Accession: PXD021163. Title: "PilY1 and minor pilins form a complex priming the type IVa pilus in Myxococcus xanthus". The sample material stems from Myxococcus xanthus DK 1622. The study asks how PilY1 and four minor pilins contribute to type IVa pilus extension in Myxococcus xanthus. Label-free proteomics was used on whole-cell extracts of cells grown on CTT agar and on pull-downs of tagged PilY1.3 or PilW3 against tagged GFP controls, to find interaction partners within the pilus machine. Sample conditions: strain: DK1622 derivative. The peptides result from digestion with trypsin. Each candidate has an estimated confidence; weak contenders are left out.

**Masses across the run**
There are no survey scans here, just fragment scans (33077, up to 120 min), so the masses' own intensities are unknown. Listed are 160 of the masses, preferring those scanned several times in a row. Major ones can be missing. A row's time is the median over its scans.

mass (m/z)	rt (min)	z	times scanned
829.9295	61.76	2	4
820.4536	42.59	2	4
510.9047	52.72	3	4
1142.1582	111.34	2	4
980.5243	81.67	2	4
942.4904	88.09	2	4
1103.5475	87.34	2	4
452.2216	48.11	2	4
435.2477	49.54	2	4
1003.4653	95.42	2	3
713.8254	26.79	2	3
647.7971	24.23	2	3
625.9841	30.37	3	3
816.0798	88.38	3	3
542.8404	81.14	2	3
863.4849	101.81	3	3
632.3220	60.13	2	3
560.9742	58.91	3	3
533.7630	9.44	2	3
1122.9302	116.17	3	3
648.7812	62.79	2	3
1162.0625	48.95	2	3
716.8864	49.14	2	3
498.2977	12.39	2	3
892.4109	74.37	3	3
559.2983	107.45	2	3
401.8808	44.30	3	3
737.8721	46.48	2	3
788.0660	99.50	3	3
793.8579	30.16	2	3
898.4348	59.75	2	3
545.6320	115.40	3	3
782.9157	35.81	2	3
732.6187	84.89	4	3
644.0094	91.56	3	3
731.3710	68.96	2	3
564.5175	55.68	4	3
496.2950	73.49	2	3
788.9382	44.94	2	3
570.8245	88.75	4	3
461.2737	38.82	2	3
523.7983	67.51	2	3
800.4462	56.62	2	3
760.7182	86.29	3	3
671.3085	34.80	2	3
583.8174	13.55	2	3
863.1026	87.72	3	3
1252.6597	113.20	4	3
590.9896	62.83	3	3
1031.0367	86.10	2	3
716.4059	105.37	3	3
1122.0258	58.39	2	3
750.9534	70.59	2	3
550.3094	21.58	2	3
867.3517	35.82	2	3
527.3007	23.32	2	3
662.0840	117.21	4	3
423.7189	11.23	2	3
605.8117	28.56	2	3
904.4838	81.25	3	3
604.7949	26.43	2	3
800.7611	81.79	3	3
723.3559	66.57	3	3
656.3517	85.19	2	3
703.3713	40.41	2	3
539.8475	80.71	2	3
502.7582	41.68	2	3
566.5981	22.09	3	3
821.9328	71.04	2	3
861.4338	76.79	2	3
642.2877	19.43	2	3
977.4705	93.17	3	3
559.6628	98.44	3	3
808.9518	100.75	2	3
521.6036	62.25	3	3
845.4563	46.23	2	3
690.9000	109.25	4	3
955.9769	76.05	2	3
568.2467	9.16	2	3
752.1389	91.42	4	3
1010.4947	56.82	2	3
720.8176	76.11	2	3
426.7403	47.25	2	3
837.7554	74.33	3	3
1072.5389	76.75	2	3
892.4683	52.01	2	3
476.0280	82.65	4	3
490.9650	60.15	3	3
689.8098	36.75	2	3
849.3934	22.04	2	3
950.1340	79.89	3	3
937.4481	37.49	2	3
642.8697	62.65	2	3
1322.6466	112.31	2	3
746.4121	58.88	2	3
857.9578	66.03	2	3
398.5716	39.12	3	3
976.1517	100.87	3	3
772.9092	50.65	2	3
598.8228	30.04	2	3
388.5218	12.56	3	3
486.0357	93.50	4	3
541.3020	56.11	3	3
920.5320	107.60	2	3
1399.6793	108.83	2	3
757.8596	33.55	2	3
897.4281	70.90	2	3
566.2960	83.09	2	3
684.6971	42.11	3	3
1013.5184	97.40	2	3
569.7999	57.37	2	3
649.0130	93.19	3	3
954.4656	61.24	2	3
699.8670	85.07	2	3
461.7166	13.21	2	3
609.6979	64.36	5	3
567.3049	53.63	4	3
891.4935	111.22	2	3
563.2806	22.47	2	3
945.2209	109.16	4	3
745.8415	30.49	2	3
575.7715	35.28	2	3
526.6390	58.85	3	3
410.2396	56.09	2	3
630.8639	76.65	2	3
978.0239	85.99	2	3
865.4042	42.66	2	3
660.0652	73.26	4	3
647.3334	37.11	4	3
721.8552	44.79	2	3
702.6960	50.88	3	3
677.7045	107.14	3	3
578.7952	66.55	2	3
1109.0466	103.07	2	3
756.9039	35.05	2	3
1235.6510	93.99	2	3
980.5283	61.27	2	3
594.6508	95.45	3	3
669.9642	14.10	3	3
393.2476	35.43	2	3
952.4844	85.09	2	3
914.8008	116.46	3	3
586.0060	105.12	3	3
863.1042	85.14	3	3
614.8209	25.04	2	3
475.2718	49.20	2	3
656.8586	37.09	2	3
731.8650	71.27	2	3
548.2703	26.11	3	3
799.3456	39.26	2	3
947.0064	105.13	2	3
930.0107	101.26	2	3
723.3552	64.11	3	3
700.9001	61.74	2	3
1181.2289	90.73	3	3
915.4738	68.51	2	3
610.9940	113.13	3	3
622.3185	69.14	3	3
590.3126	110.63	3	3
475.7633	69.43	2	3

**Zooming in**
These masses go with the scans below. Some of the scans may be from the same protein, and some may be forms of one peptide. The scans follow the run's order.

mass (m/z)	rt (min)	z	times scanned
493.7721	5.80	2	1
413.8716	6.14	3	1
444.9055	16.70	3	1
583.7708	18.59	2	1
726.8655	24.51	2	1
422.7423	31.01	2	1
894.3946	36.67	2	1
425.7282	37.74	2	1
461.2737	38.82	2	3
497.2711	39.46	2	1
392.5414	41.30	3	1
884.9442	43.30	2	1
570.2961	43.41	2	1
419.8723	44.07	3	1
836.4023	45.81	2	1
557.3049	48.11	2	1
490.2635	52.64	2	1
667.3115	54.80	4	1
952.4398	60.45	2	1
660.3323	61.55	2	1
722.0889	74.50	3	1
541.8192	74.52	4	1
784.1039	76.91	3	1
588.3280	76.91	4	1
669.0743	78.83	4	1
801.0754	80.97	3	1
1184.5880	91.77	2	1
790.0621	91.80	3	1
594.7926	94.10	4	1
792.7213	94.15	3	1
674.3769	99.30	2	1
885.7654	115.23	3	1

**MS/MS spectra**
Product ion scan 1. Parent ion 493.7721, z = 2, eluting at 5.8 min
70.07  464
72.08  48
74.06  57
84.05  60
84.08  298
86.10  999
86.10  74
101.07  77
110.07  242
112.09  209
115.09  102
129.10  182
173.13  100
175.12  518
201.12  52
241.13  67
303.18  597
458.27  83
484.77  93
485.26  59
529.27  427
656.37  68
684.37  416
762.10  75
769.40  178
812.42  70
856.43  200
Sequences that fit:
#1 LSTRPEQR, probability 99%
Protein: Threonine--tRNA ligase (thrS, Q1D6E3)
Annotation: 86.10: L/I immonium, 303.18: y2, 175.12: y1, 70.07: P immonium, 529.27: y4, 684.37: b6, 112.09: R-NH3 immonium, 856.43: y7-NH3, 173.13: a2, 484.77: prec-H2O++, 458.27: b4, 101.07: Q immonium, 812.42: b7, 656.37: a6, 84.05: E-H2O immonium, 485.26: prec-NH3++, 74.06: T immonium, 201.12: b2

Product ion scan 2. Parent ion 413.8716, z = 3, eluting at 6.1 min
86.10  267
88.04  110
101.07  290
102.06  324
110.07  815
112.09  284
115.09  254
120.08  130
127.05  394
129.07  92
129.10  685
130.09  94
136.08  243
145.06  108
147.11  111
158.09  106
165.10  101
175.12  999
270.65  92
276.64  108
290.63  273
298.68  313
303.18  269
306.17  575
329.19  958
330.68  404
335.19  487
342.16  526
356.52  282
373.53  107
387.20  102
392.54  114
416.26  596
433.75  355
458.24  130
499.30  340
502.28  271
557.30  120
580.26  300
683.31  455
Sequences that fit:
#1 GDHRNPM[Oxidation]LQR, probability 90%
Protein: Threonine--tRNA ligase (thrS, Q1D6E3)
Annotation: 175.12: y1, 110.07: H immonium, 416.26: y3, 330.68: y5++, 499.30: y4-CH4SO, 298.68: y5-CH4SO++, 580.26: b5, 101.07: Q immonium, 112.09: R-NH3 immonium, 356.52: y8+++, 290.63: b5++, 303.18: y2, 86.10: L/I immonium, 392.54: prec-CH4SO+++, 88.04: D immonium, 145.06: a2, 158.09: y1-NH3

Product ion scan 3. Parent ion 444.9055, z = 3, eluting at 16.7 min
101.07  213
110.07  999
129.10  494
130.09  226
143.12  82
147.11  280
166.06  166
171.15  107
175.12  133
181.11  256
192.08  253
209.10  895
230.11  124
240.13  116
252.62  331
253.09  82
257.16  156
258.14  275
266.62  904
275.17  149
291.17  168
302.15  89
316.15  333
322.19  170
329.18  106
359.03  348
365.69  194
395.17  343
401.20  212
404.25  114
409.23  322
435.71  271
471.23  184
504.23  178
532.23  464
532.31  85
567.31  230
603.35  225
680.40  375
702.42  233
Sequences that fit:
#1 HDAAHVVASAVQK, probability 99%
Protein: Threonine--tRNA ligase (thrS, Q1D6E3)
Annotation: 110.07: H immonium, 266.62: b5++, 209.10: internal AH, 129.10: y1-H2O, 532.23: b5, 395.17: b4, 316.15: b6++, 147.11: y1, 258.14: y2-NH3, 435.71: b9-H2O++, 181.11: internal AH-CO, 702.42: y7, 130.09: y1-NH3, 603.35: y6, 101.07: Q immonium, 401.20: b8++, 365.69: b7++, 471.23: b10-H2O++, 504.23: a5, 257.16: y2-H2O, 275.17: y2, 230.11: internal ASA, 329.18: internal VASA, 532.31: y5, 253.09: b2

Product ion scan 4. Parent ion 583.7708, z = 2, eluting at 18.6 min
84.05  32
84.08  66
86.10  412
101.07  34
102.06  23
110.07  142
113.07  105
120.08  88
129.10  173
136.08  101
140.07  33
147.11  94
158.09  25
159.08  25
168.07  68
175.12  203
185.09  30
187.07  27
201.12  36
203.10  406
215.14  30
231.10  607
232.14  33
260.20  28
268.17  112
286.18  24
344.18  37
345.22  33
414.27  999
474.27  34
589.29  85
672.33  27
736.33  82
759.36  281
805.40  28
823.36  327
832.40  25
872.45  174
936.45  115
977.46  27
Sequences that fit:
#1 TEISM[Oxidation]DEAVR, probability 99%
Protein: Threonine--tRNA ligase (thrS, Q1D6E3)
Annotation: 231.10: b2, 86.10: L/I immonium, 203.10: a2, 823.36: y7, 759.36: y7-CH4SO, 175.12: y1, 872.45: y8-CH4SO, 936.45: y8, 589.29: y5, 736.33: y6, 344.18: b3, 201.12: internal IS, 474.27: y4, 345.22: y3, 84.05: E-H2O immonium, 672.33: y6-CH4SO, 158.09: y1-NH3, 102.06: E immonium

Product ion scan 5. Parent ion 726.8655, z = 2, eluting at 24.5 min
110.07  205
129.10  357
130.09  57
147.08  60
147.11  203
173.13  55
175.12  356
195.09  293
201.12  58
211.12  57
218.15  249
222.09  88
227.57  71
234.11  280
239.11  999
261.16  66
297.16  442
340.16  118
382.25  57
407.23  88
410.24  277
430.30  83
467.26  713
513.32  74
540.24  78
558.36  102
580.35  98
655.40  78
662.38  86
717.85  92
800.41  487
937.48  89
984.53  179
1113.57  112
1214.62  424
Sequences that fit:
#1 THTEAIPYEVHR, probability 99%
Protein: Acetyltransferase, GNAT family (MXAN_5465, Q1D165)
Annotation: 239.11: b2, 800.41: y6, 1214.62: y10, 175.12: y1, 110.07: H immonium, 984.53: y8, 340.16: b3, 1113.57: y9, 540.24: b5, 211.12: a2

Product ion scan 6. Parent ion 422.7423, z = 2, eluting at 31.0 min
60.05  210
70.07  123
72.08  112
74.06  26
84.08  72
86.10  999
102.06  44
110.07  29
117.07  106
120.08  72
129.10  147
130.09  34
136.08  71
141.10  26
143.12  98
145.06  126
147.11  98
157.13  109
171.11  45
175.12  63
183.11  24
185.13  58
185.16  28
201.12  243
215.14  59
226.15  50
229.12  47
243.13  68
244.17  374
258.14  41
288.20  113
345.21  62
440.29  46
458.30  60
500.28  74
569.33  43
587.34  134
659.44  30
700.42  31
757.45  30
Sequences that fit:
#1 SGLELTPK, probability 99%
Protein: Uncharacterized protein (MXAN_1592, Q1DBX9)
Annotation: 86.10: L/I immonium, 244.17: y2, 60.05: a1, 129.10: y1-H2O, 587.34: y5, 145.06: b2, 70.07: P immonium, 117.07: a2, 143.12: internal GL-CO, 147.11: y1, 84.08: K-NH3 immonium, 243.13: internal LE, 345.21: y3, 458.30: y4, 215.14: internal LT, 226.15: y2-H2O, 440.29: y4-H2O, 171.11: internal GL, 102.06: E immonium, 569.33: y5-H2O, 258.14: b3, 130.09: y1-NH3, 700.42: y6, 757.45: y7, 74.06: T immonium

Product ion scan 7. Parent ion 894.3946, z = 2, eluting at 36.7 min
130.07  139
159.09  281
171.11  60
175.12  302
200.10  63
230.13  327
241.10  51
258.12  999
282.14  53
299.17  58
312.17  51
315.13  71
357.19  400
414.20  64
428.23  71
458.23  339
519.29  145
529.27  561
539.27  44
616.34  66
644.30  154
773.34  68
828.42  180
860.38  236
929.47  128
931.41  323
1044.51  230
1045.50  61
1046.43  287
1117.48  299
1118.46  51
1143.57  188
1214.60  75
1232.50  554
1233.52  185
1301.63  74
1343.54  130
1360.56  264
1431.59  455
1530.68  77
Sequences that fit:
#1 WAVAQDADASEDAPADR, probability 99%
Protein: Uncharacterized protein (MXAN_1592, Q1DBX9)
Annotation: 258.12: b2, 529.27: y5, 1232.50: y12, 1431.59: y14, 357.19: b3, 458.23: y4, 230.13: a2, 931.41: y9, 175.12: y1, 1117.48: y11, 1046.43: y10, 159.09: W immonium, 1360.56: y13, 860.38: y8, 644.30: y6, 1343.54: y13-NH3, 1530.68: y15, 315.13: internal AQD, 428.23: b4, 773.34: y7, 414.20: internal VAQD, 200.10: internal AQ, 171.11: internal AV, 299.17: internal VAQ
Likely interfering peptide: ADPTTSAVDTPDAEAVAR (2+, m/z 893.93): 616.34: y6, 828.42: y8, 929.47: y9, 1214.60: y12, 1301.63: y13

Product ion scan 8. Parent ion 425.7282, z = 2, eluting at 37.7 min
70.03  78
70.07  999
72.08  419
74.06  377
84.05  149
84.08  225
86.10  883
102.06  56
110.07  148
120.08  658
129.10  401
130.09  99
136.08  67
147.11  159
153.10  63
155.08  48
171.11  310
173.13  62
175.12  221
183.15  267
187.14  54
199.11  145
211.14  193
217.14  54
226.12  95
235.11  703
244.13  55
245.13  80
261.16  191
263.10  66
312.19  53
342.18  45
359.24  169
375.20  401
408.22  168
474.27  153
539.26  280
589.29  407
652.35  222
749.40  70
Sequences that fit:
#1 TPLMFNK, probability 99%
Protein: Threonine--tRNA ligase (thrS, Q1D6E3)
Annotation: 70.07: P immonium, 86.10: L/I immonium, 120.08: F immonium, 129.10: y1-H2O, 375.20: y6++, 74.06: a1, 171.11: a2, 539.26: y4, 183.15: internal PL-CO, 84.08: K-NH3 immonium, 652.35: y5, 211.14: internal PL, 261.16: y2, 408.22: y3, 147.11: y1, 199.11: b2, 130.09: y1-NH3, 245.13: internal LM, 749.40: y6, 244.13: y2-NH3, 217.14: internal LM-CO, 312.19: b3, 342.18: internal PLM

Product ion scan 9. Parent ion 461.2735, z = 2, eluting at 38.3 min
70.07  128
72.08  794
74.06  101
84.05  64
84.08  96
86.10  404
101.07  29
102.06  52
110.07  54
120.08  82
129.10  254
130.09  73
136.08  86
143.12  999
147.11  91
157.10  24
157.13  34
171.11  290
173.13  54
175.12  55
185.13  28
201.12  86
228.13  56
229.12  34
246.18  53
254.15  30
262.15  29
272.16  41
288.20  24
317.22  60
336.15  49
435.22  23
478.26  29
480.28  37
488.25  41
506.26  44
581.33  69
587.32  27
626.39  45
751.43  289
Sequences that fit:
#1 AVGLTYAVK, probability 99%
Protein: Threonine--tRNA ligase (thrS, Q1D6E3)
Annotation: 143.12: a2, 72.08: V immonium, 86.10: L/I immonium, 171.11: b2, 751.43: y7, 129.10: y1-H2O, 74.06: T immonium, 84.08: K-NH3 immonium, 147.11: y1, 136.08: Y immonium, 130.09: y1-NH3, 581.33: y5, 317.22: y3, 228.13: b3, 246.18: y2, 336.15: internal TYA, 272.16: internal GLT, 480.28: y4, 254.15: internal GLT-H2O, 587.32: b6-H2O, 157.10: internal VG, 435.22: internal GLTY

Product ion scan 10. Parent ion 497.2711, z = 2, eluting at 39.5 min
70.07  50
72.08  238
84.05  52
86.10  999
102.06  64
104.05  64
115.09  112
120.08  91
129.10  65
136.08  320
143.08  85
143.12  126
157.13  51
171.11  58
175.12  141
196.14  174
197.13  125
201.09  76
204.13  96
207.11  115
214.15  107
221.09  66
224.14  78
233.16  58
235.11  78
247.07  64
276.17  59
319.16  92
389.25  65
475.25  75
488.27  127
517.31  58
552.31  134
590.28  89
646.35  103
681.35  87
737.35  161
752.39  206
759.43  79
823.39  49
Sequences that fit:
#1 QLAEYLTR, probability 99%
Protein: Threonine--tRNA ligase (thrS, Q1D6E3)
Annotation: 86.10: L/I immonium, 136.08: Y immonium, 752.39: y6, 175.12: y1, 552.31: y4, 488.27: prec-H2O++, 214.15: a2, 681.35: y5, 224.14: b2-H2O, 201.09: internal AE, 389.25: y3, 102.06: E immonium, 276.17: y2, 84.05: E-H2O immonium

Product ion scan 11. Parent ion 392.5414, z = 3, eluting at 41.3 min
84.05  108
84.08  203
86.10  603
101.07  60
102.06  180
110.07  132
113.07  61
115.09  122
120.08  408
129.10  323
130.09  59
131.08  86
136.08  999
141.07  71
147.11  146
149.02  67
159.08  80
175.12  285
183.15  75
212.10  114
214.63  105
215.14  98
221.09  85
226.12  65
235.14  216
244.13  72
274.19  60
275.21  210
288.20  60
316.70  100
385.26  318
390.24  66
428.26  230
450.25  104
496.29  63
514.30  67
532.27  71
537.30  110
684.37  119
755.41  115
Sequences that fit:
#1 VYGTAFFDKK, probability 99%
Protein: Threonine--tRNA ligase (thrS, Q1D6E3)
Annotation: 136.08: Y immonium, 120.08: F immonium, 129.10: y1-H2O, 235.14: a2, 275.21: y2, 84.08: K-NH3 immonium, 147.11: y1, 684.37: y5, 755.41: y6, 537.30: y4, 390.24: y3, 130.09: y1-NH3

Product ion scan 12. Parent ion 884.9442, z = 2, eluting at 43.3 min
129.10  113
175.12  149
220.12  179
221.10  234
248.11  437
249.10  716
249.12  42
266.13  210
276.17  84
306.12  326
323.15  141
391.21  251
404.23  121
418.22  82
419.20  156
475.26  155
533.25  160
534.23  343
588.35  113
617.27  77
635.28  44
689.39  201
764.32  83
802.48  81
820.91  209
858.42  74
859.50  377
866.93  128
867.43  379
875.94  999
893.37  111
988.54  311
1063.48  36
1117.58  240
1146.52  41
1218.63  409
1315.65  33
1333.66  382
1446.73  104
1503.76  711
Sequences that fit:
#1 QHGLDTEEGLTLAQTR, probability 99%
Protein: Uncharacterized protein (MXAN_1592, Q1DBX9)
Annotation: 875.94: prec-H2O++, 249.10: b2-NH3, 1503.76: y14, 248.11: b2-H2O, 1218.63: y11, 1333.66: y12, 859.50: y8, 534.23: b5-NH3, 306.12: b3-NH3, 988.54: y9, 1117.58: y10, 266.13: b2, 820.91: y15++, 689.39: y6, 533.25: b5-H2O, 419.20: b4-NH3, 475.26: y4, 175.12: y1, 323.15: b3, 404.23: y3, 588.35: y5, 893.37: b8-NH3, 1446.73: y13, 276.17: y2, 764.32: b7-NH3, 418.22: b4-H2O, 802.48: y7, 635.28: b6-NH3, 1063.48: b10-NH3, 1315.65: y12-H2O

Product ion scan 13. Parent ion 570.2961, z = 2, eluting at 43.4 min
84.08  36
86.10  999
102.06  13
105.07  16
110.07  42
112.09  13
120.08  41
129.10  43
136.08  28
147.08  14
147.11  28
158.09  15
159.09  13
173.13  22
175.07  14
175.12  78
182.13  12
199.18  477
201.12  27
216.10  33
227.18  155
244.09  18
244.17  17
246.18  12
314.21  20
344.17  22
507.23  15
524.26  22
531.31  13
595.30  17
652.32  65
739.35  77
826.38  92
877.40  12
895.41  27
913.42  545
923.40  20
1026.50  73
Sequences that fit:
#1 ILSSSGAYWR, probability 99%
Protein: Threonine--tRNA ligase (thrS, Q1D6E3)
Annotation: 86.10: L/I immonium, 913.42: y8, 199.18: a2, 227.18: b2, 826.38: y7, 175.12: y1, 739.35: y6, 1026.50: y9, 652.32: y5, 216.10: internal SGA, 136.08: Y immonium, 895.41: y8-H2O, 201.12: internal LS, 173.13: internal LS-CO, 344.17: y2-NH3, 524.26: y3, 314.21: b3, 595.30: y4, 507.23: y3-NH3, 158.09: y1-NH3, 147.08: internal SS-CO, 175.07: internal SS, 112.09: R-NH3 immonium, 159.09: W immonium

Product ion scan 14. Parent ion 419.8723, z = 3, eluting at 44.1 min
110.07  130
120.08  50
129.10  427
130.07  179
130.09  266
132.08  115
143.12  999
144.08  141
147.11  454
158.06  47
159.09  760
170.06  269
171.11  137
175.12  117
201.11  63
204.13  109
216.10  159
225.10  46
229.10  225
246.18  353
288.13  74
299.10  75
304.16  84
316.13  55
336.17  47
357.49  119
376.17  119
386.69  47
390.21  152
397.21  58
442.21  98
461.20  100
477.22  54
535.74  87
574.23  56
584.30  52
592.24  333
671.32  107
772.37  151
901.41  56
Sequences that fit:
#1 GLWETSGHWGK, probability 99%
Protein: Threonine--tRNA ligase (thrS, Q1D6E3)
Annotation: 143.12: a2, 159.09: W immonium, 147.11: y1, 129.10: y1-H2O, 130.09: y1-NH3, 390.21: y3, 772.37: y7, 171.11: b2, 110.07: H immonium, 204.13: y2, 671.32: y6, 442.21: y8-H2O++, 535.74: y9-NH3++, 288.13: internal WE-CO, 901.41: y8, 316.13: internal WE, 584.30: y5, 336.17: y6++, 386.69: y7++

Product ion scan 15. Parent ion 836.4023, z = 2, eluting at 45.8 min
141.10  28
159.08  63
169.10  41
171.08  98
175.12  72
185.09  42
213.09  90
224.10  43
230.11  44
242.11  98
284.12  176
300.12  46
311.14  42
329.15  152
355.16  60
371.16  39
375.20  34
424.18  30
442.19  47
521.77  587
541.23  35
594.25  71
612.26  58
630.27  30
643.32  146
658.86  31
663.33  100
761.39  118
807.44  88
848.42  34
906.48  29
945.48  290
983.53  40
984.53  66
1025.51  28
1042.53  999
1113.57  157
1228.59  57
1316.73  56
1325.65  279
Sequences that fit:
#1 ASTSPDAPPSPAAFAER, probability 99%
Protein: Uncharacterized protein (MXAN_1592, Q1DBX9)
Annotation: 1042.53: y10, 521.77: y10++, 945.48: y9, 1325.65: y13, 284.12: internal PDA, 1113.57: y11, 329.15: b4-H2O, 761.39: y7, 663.33: y13++, 242.11: b3-H2O, 213.09: internal PD, 175.12: y1, 159.08: b2, 612.26: b7-H2O, 1228.59: y12, 300.12: internal SPD, 185.09: internal SP, 169.10: internal AP, 371.16: internal SPDA, 541.23: b6-H2O, 848.42: y8, 375.20: y3, 630.27: b7, 1025.51: y10-NH3, 141.10: internal AP-CO

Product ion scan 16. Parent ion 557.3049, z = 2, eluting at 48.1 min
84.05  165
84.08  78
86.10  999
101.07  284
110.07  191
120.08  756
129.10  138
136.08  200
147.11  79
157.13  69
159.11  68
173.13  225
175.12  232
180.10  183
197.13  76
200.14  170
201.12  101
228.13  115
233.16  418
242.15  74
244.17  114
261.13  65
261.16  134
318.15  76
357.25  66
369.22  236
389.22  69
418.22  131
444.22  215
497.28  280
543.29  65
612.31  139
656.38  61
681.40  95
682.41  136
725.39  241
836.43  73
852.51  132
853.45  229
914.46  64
Sequences that fit:
#1 FLQLDQPPR, probability 99%
Protein: Uncharacterized protein (MXAN_1592, Q1DBX9)
Annotation: 86.10: L/I immonium, 120.08: F immonium, 233.16: a2, 101.07: Q immonium, 497.28: y4, 725.39: y6, 369.22: y3, 175.12: y1, 853.45: y7, 84.05: Q-NH3 immonium, 612.31: y5, 261.16: b2, 418.22: y7-H2O++, 242.15: internal LQ, 836.43: y7-NH3, 389.22: b3

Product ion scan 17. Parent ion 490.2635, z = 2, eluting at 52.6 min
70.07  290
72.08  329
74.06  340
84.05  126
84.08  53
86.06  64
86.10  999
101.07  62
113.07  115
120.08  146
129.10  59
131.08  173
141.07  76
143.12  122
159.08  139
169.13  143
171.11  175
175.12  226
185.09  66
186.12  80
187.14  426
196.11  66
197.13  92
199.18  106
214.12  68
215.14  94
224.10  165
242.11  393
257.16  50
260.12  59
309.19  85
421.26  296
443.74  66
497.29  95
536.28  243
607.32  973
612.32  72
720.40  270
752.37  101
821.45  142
Sequences that fit:
#1 GTTIADFVR, probability 99%
Protein: Threonine--tRNA ligase (thrS, Q1D6E3)
Annotation: 86.10: L/I immonium, 607.32: y5, 187.14: internal TI-CO, 242.11: b3-H2O, 74.06: T immonium, 72.08: V immonium, 421.26: y3, 720.40: y6, 536.28: y4, 175.12: y1, 131.08: a2, 120.08: F immonium, 821.45: y7, 159.08: b2, 215.14: internal TI, 197.13: internal TI-H2O, 141.07: b2-H2O, 260.12: b3, 257.16: y2-NH3

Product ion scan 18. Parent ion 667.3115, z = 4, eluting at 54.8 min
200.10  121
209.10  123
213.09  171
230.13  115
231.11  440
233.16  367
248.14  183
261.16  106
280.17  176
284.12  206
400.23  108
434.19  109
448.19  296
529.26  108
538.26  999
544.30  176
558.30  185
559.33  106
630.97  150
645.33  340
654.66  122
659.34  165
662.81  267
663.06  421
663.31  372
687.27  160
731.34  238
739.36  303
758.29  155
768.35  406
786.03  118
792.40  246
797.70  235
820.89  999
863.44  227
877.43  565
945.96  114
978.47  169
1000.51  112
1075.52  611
Sequences that fit:
#1 QFAQDDAHIYC[Carbamidomethyl]TEAQITDEVRR, probability 90%
Protein: Threonine--tRNA ligase (thrS, Q1D6E3)
Annotation: 820.89: y13++, 877.43: y14++, 663.06: prec-NH3++++, 663.31: prec-NH3++++ isotope, 739.36: y12++, 448.19: b8-H2O++, 662.81: prec-H2O++++, 731.34: y18+++, 797.70: y20+++, 248.14: a2, 280.17: y4++, 544.30: y9++, 659.34: y11++, 687.27: b6-H2O, 630.97: y15+++, 209.10: internal AH, 654.66: y16+++, 200.10: internal AQ, 945.96: y15++, 559.33: y4

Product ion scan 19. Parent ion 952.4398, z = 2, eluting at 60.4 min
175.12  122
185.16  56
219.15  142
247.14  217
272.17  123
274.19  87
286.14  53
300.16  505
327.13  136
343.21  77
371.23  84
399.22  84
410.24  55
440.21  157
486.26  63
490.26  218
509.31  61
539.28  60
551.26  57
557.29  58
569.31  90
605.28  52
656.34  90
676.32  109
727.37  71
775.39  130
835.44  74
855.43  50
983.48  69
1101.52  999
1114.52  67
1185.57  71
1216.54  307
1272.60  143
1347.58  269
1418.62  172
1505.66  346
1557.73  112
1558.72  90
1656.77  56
Sequences that fit:
#1 ADLVSAMDPNDVADSEVR, probability 99%
Protein: Uncharacterized protein (MXAN_1592, Q1DBX9)
Annotation: 1101.52: y10, 300.16: b3, 1505.66: y14, 1216.54: y11, 1347.58: y12, 490.26: y4, 1418.62: y13, 327.13: internal DPN, 775.39: y7, 175.12: y1, 676.32: y6, 274.19: y2, 399.22: b4, 371.23: a4, 486.26: b5, 539.28: b6-H2O, 557.29: b6, 551.26: y10++, 286.14: internal DVA, 605.28: y5

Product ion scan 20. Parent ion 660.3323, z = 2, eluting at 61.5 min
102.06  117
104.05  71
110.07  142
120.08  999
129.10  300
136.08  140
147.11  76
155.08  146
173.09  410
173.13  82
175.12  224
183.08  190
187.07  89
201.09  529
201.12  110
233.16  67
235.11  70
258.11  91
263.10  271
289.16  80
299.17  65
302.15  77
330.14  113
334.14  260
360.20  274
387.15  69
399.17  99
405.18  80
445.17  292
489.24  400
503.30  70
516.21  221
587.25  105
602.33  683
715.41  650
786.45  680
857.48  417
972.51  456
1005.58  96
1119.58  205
Sequences that fit:
#1 EAFDAALLEANR, probability 99%
Protein: Uncharacterized protein (MXAN_1592, Q1DBX9)
Annotation: 120.08: F immonium, 602.33: y5, 786.45: y7, 715.41: y6, 201.09: b2, 972.51: y9, 857.48: y8, 173.09: a2, 489.24: y4, 445.17: b4-H2O, 360.20: y3, 263.10: internal FD, 334.14: internal AFD, 175.12: y1, 516.21: b5-H2O, 1119.58: y10, 183.08: b2-H2O, 102.06: a1, 330.14: b3-H2O, 587.25: b6-H2O, 258.11: internal DAA, 187.07: internal DA, 289.16: y2, 405.18: internal AFDA, 235.11: internal FD-CO

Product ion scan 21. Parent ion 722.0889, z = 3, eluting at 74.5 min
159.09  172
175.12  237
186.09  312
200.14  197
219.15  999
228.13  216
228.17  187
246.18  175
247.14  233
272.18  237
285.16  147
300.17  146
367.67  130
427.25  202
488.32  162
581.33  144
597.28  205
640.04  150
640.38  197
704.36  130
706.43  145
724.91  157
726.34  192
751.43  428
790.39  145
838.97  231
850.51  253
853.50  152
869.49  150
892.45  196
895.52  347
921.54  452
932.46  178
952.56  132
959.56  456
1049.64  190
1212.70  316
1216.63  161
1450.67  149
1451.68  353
Against scan 9, the neutral mass is about 1242.71 Da heavier. Recurring here: scan 9's y2, y5 and y7.
Sequences that fit:
#1 FVKLLDHVYKAVGLTYAVK, probability 99%
Protein: Threonine--tRNA ligase (thrS, Q1D6E3)
Annotation: 219.15: a2, 959.56: y17++, 921.54: y9, 751.43: y7, 895.52: y16++, 1212.70: y11, 850.51: y8, 247.14: b2, 838.97: y15++, 228.13: internal AVG, 427.25: b7++, 200.14: internal KA, 640.38: y17+++ isotope, 1049.64: y10, 228.17: y2-H2O, 246.18: y2, 488.32: b4, 724.91: y13++, 853.50: b7, 640.04: y17+++, 581.33: y5, 952.56: b8

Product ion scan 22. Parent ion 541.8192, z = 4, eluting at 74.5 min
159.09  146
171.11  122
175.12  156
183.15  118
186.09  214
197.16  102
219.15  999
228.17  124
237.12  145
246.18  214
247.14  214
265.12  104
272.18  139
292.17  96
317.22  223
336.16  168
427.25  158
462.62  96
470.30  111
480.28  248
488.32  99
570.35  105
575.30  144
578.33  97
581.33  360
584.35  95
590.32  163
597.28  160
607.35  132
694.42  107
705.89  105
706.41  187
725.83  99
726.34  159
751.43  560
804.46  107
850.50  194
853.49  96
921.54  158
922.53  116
The same neutral mass as scan 21, at another charge and at about the same time. The peaks in common include that scan's b2, b7, b7++, y2, y5, y7, y8 and y9.
Sequences that fit:
#1 FVKLLDHVYKAVGLTYAVK, probability 99%
Protein: Threonine--tRNA ligase (thrS, Q1D6E3)
Annotation: 219.15: a2, 751.43: y7, 581.33: y5, 480.28: y4, 317.22: y3, 246.18: y2, 247.14: b2, 850.50: y8, 336.16: internal TYA, 427.25: b7++, 921.54: y9, 237.12: internal TY-CO, 228.17: y2-H2O, 171.11: internal AV, 470.30: internal KLLD, 694.42: y6, 265.12: internal TY, 853.49: b7, 292.17: internal YK

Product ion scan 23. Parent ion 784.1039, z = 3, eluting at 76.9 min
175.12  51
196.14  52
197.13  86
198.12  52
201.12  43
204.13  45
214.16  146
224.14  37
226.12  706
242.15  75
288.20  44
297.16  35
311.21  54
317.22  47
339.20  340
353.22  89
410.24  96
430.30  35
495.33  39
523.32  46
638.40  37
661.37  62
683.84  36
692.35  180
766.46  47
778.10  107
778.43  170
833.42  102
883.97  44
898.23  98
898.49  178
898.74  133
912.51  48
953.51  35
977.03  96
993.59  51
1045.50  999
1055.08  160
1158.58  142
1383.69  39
Sequences that fit:
#1 QLGVETDRPFTLGAVQAHLLGK, probability 90%
Protein: Uncharacterized protein (MXAN_1592, Q1DBX9)
Annotation: 778.43: prec-NH3+++, 1055.08: y20++, 214.16: a2, 778.10: prec-H2O+++, 977.03: y18++, 242.15: b2, 993.59: y10, 912.51: y17++, 766.46: y7, 317.22: y3, 204.13: y2, 224.14: b2-H2O, 638.40: y6, 430.30: y4
Likely interfering peptide: IAPQIPDGDMLELR (2+, m/z 784.41): 175.12: y1, 288.20: y2, 410.24: b4, 523.32: b5, 661.37: y5, 833.42: y7, 1045.50: y9, 1158.58: y10, 1383.69: y12

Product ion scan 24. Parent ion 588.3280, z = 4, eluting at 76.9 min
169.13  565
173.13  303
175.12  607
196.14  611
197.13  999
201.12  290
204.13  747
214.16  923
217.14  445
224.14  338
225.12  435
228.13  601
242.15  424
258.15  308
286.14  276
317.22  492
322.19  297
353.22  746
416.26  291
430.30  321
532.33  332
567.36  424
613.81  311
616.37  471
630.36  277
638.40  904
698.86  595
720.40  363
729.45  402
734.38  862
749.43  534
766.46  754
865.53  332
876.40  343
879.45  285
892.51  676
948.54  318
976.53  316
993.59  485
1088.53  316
Same neutral mass as scan 23, at another charge and at about the same time. Recurring here: that scan's b2, y2, y3, y4, y6, y7 and y10.
Sequences that fit:
#1 QLGVETDRPFTLGAVQAHLLGK, probability 90%
Protein: Uncharacterized protein (MXAN_1592, Q1DBX9)
Annotation: 214.16: a2, 638.40: y6, 734.38: b14-H2O++, 766.46: y7, 204.13: y2, 228.13: internal VQ, 698.86: b13-H2O++, 749.43: y7-NH3, 317.22: y3, 993.59: y10, 225.12: b2-NH3, 567.36: y5, 242.15: b2, 224.14: b2-H2O, 865.53: y8, 430.30: y4, 613.81: b11-H2O++, 322.19: internal AHL, 286.14: internal GVE

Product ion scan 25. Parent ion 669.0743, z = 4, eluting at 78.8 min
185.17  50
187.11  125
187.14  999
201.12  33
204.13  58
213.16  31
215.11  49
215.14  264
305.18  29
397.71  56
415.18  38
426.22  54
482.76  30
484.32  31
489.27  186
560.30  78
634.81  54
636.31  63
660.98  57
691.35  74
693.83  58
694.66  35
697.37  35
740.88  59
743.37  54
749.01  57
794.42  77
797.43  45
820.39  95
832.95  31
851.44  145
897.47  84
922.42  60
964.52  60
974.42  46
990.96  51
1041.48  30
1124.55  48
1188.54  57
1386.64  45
Sequences that fit:
#1 TLTLYTHGDWVDFC[Carbamidomethyl]LGPHAPSTGK, probability 99%
Protein: Threonine--tRNA ligase (thrS, Q1D6E3)
Annotation: 187.14: a2, 215.14: b2, 489.27: y5, 851.44: y9, 187.11: y2-NH3, 820.39: y22+++, 560.30: y6, 794.42: y8, 636.31: y12++, 922.42: y17++, 964.52: y10, 204.13: y2, 693.83: y13++, 749.01: y20+++, 660.98: y18+++, 397.71: y8++, 743.37: y14++, 426.22: y9++, 990.96: y18++, 215.11: internal VD, 1124.55: y11, 1386.64: y13, 694.66: y19+++, 697.37: y7, 482.76: y10++, 1041.48: y19++, 305.18: y3

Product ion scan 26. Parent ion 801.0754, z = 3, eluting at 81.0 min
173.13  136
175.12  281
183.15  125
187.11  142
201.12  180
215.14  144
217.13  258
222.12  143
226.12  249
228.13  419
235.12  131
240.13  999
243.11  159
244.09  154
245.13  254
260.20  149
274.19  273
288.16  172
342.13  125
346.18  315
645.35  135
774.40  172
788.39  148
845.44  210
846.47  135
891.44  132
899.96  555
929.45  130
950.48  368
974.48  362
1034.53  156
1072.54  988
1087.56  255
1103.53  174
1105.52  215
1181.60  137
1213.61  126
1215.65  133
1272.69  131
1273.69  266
Sequences that fit:
#1 EKPFTPEDLEKIEAEANAELK, probability 99%
Protein: Threonine--tRNA ligase (thrS, Q1D6E3)
Annotation: 240.13: b2-H2O, 1072.54: y19++, 899.96: y16++, 950.48: y17++, 974.48: y9, 346.18: internal PFT, 217.13: internal PF-CO, 1087.56: y10, 245.13: internal PF, 845.44: y8, 774.40: y7, 260.20: y2, 645.35: y6, 1215.65: y11, 891.44: y16-NH3++, 342.13: internal PED

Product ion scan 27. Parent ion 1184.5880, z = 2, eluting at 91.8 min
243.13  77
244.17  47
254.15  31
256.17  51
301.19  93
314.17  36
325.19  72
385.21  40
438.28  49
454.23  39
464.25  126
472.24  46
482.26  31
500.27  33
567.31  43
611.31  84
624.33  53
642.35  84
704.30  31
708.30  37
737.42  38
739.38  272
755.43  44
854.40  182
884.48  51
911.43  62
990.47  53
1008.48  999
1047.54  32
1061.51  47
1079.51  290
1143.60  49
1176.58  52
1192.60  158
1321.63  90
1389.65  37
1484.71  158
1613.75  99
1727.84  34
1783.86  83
Sequences that fit:
#1 AALESLGLEYELAPGDGAFYGPK, probability 99%
Protein: Threonine--tRNA ligase (thrS, Q1D6E3)
Annotation: 1008.48: y10, 1079.51: y11, 739.38: y7, 854.40: y8, 1192.60: y12, 1484.71: y14, 464.25: y4, 1613.75: y15, 301.19: y3, 1321.63: y13, 642.35: b7, 611.31: y5, 1783.86: y17, 243.13: internal LE, 911.43: y9, 990.47: y10-H2O, 624.33: b7-H2O, 1176.58: b11, 884.48: b9, 256.17: b3, 244.17: y2, 1061.51: y11-H2O, 472.24: b5, 755.43: b8, 567.31: b6-H2O, 385.21: b4, 454.23: b5-H2O, 737.42: b8-H2O, 314.17: internal ALE, 1047.54: b10

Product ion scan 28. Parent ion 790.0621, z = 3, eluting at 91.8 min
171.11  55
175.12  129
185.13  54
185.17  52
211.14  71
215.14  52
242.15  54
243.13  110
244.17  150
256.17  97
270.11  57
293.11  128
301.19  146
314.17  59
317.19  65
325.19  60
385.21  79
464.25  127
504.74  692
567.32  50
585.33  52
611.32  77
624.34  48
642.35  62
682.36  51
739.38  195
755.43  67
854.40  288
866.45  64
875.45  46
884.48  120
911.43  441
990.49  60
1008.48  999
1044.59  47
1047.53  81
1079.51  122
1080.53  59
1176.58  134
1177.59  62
The same neutral mass as scan 27, in a different charge state and at about the same time. Shared peaks include that scan's y3, y4, y5, y7, y8, y9, y10 and y11.
Sequences that fit:
#1 AALESLGLEYELAPGDGAFYGPK, probability 99%
Protein: Threonine--tRNA ligase (thrS, Q1D6E3)
Annotation: 1008.48: y10, 504.74: y10++, 911.43: y9, 854.40: y8, 739.38: y7, 244.17: y2, 301.19: y3, 1176.58: b11, 293.11: internal EY, 464.25: y4, 1079.51: y11, 884.48: b9, 243.13: internal LE, 256.17: b3, 1047.53: b10, 385.21: b4, 611.32: y5, 755.43: b8, 866.45: b9-H2O, 642.35: b7, 314.17: internal ALE, 270.11: internal PGD, 171.11: internal LG, 185.13: internal AL, 215.14: internal LE-CO, 585.33: b6, 682.36: y6, 567.32: b6-H2O, 624.34: b7-H2O

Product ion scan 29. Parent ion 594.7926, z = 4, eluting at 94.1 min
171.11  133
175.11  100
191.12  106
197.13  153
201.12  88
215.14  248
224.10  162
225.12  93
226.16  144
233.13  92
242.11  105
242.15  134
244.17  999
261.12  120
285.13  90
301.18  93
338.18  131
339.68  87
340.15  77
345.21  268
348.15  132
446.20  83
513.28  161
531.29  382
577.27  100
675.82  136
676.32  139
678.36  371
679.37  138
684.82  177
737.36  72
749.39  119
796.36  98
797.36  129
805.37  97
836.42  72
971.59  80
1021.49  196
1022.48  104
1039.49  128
Sequences that fit:
#1 ELDLFHFHPYSPGSAFWTPK, probability 90%
Protein: Threonine--tRNA ligase (thrS, Q1D6E3)
Annotation: 244.17: y2, 531.29: y4, 678.36: y5, 345.21: y3, 215.14: a2, 1021.49: b8-H2O, 684.82: b11-H2O++, 224.10: internal SPG-H2O, 513.28: y4-H2O, 226.16: y2-H2O, 348.15: internal PYS, 1039.49: b8, 261.12: internal PY, 749.39: y6, 242.11: internal SPG, 805.37: b14-H2O++, 225.12: b2-H2O, 233.13: internal PY-CO, 285.13: internal FH, 339.68: y5++, 340.15: b3-H2O, 836.42: y7, 737.36: b6-H2O

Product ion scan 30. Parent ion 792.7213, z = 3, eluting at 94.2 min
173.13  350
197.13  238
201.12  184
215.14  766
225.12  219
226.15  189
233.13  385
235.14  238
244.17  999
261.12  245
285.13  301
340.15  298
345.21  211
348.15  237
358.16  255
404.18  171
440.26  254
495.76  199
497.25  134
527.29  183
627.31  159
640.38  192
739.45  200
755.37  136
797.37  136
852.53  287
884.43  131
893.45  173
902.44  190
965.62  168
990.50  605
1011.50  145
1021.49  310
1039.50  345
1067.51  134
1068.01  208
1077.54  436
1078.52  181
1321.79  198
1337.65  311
The same neutral mass as scan 29, in a different charge state and at about the same time. Shared peaks include scan 29's b8, y2 and y3.
Sequences that fit:
#1 ELDLFHFHPYSPGSAFWTPK, probability 99%
Protein: Threonine--tRNA ligase (thrS, Q1D6E3)
Annotation: 244.17: y2, 215.14: a2, 990.50: y9, 1077.54: y10, 233.13: internal PY-CO, 1039.50: b8, 1337.65: y12, 1021.49: b8-H2O, 285.13: internal FH, 340.15: b3-H2O, 358.16: b3, 261.12: internal PY, 348.15: internal PYS, 225.12: b2-H2O, 345.21: y3, 1068.01: y18++ isotope, 495.76: y9++, 902.44: b7, 226.15: y2-H2O, 893.45: y8, 1011.50: a8, 755.37: b6, 1067.51: y18++, 884.43: b7-H2O
Likely interfering peptide: YVGGELILVLSPPAR (2+, m/z 792.46): 440.26: y4, 527.29: y5, 640.38: y6, 739.45: y7, 852.53: y8, 965.62: y9, 1321.79: y13

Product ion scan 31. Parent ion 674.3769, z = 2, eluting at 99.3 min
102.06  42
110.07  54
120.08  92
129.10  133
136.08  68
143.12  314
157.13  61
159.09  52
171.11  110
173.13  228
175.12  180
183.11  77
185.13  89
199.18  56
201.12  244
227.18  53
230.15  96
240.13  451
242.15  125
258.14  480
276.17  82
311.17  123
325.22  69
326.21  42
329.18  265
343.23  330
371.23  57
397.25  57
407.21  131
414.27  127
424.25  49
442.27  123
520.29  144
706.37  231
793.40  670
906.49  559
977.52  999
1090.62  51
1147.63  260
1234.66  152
Sequences that fit:
#1 LSGIALSWLMTR, probability 99%
Protein: Uncharacterized protein (MXAN_1592, Q1DBX9)
Annotation: 977.52: y8, 793.40: y6, 906.49: y7, 258.14: b3, 240.13: b3-H2O, 343.23: a4, 143.12: internal GI-CO, 329.18: internal SGIA, 1147.63: y10, 201.12: b2, 706.37: y5, 173.13: a2, 175.12: y1, 1234.66: y11, 520.29: y4, 407.21: y3, 414.27: a5, 242.15: internal GIA, 442.27: b5, 171.11: internal GI, 230.15: a3, 185.13: internal IA, 276.17: y2, 183.11: b2-H2O, 157.13: internal IA-CO, 371.23: b4, 159.09: W immonium, 1090.62: y9, 424.25: b5-H2O

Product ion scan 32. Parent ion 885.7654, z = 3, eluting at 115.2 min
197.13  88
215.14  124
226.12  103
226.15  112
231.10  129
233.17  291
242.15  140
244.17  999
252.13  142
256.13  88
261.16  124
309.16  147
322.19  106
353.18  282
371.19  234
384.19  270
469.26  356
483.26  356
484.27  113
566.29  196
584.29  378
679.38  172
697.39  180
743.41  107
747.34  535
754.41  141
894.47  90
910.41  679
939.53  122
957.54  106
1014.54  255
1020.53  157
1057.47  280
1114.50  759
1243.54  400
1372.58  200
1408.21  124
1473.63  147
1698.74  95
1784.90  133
Sequences that fit:
#1 LFPGTQVTIGPATEEGFYYDFFR, probability 99%
Protein: Threonine--tRNA ligase (thrS, Q1D6E3)
Annotation: 1114.50: y8, 910.41: y6, 747.34: y5, 1243.54: y9, 584.29: y4, 483.26: internal PGTQV, 469.26: y3, 233.17: a2, 1057.47: y7, 384.19: internal PGTQ, 1372.58: y10, 1473.63: y11, 231.10: internal TE, 215.14: internal TI, 261.16: b2, 939.53: b9-H2O, 743.41: b7, 957.54: b9, 322.19: y2, 226.12: internal GPA, 1698.74: y14, 256.13: internal PGT, 197.13: internal TI-H2O

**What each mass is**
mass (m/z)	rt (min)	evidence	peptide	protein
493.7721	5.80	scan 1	LSTRPEQR	thrS
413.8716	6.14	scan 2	GDHRNPM[Oxidation]LQR	thrS
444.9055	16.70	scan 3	HDAAHVVASAVQK	thrS
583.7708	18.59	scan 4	TEISM[Oxidation]DEAVR	thrS
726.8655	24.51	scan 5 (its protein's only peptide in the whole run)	THTEAIPYEVHR	Acetyltransferase, GNAT family (Q1D165) (rests on one peptide)
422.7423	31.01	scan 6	SGLELTPK	Uncharacterized protein (Q1DBX9)
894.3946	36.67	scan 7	WAVAQDADASEDAPADR	Uncharacterized protein (Q1DBX9)
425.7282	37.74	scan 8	TPLMFNK	thrS
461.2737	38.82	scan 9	AVGLTYAVK	thrS
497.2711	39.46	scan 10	QLAEYLTR	thrS
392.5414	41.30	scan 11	VYGTAFFDKK	thrS
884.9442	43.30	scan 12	QHGLDTEEGLTLAQTR	Uncharacterized protein (Q1DBX9)
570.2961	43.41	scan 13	ILSSSGAYWR	thrS
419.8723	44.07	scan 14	GLWETSGHWGK	thrS
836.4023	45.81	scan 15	ASTSPDAPPSPAAFAER	Uncharacterized protein (Q1DBX9)
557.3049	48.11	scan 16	FLQLDQPPR	Uncharacterized protein (Q1DBX9)
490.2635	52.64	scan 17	GTTIADFVR	thrS
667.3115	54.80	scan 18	QFAQDDAHIYC[Carbamidomethyl]TEAQITDEVRR	thrS
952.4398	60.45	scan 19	ADLVSAMDPNDVADSEVR	Uncharacterized protein (Q1DBX9)
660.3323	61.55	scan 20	EAFDAALLEANR	Uncharacterized protein (Q1DBX9)
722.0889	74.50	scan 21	FVKLLDHVYKAVGLTYAVK	thrS
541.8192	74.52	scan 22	FVKLLDHVYKAVGLTYAVK	thrS
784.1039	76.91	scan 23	QLGVETDRPFTLGAVQAHLLGK	Uncharacterized protein (Q1DBX9)
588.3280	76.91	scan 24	QLGVETDRPFTLGAVQAHLLGK	Uncharacterized protein (Q1DBX9)
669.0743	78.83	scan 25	TLTLYTHGDWVDFC[Carbamidomethyl]LGPHAPSTGK	thrS
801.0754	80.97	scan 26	EKPFTPEDLEKIEAEANAELK	thrS
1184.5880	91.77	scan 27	AALESLGLEYELAPGDGAFYGPK	thrS
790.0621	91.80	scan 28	AALESLGLEYELAPGDGAFYGPK	thrS
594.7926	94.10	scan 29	ELDLFHFHPYSPGSAFWTPK	thrS
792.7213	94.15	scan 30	ELDLFHFHPYSPGSAFWTPK	thrS
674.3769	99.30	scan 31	LSGIALSWLMTR	Uncharacterized protein (Q1DBX9)
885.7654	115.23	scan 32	LFPGTQVTIGPATEEGFYYDFFR	thrS

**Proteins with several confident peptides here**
- Scans 1, 2, 3, 4, 8, 9, 10, 11, 13, 14, 17, 18, 21, 22, 25, 26, 27, 28, 29, 30 and 32: 18 peptides of Threonine--tRNA ligase (thrS, Q1D6E3). These scans cover residues 20-28, 77-133, 141-150, 174-197, 203-240, 255-274, 300-317, 386-434 and 450-472 of its 642 residues.
- Scans 6, 7, 12, 15, 16, 19, 20, 23, 24 and 31: 9 peptides of Uncharacterized protein (MXAN_1592, Q1DBX9). These scans cover residues 22-33, 83-90, 98-106, 149-164, 171-192, 231-264, 299-310 and 319-336 of its 347 residues.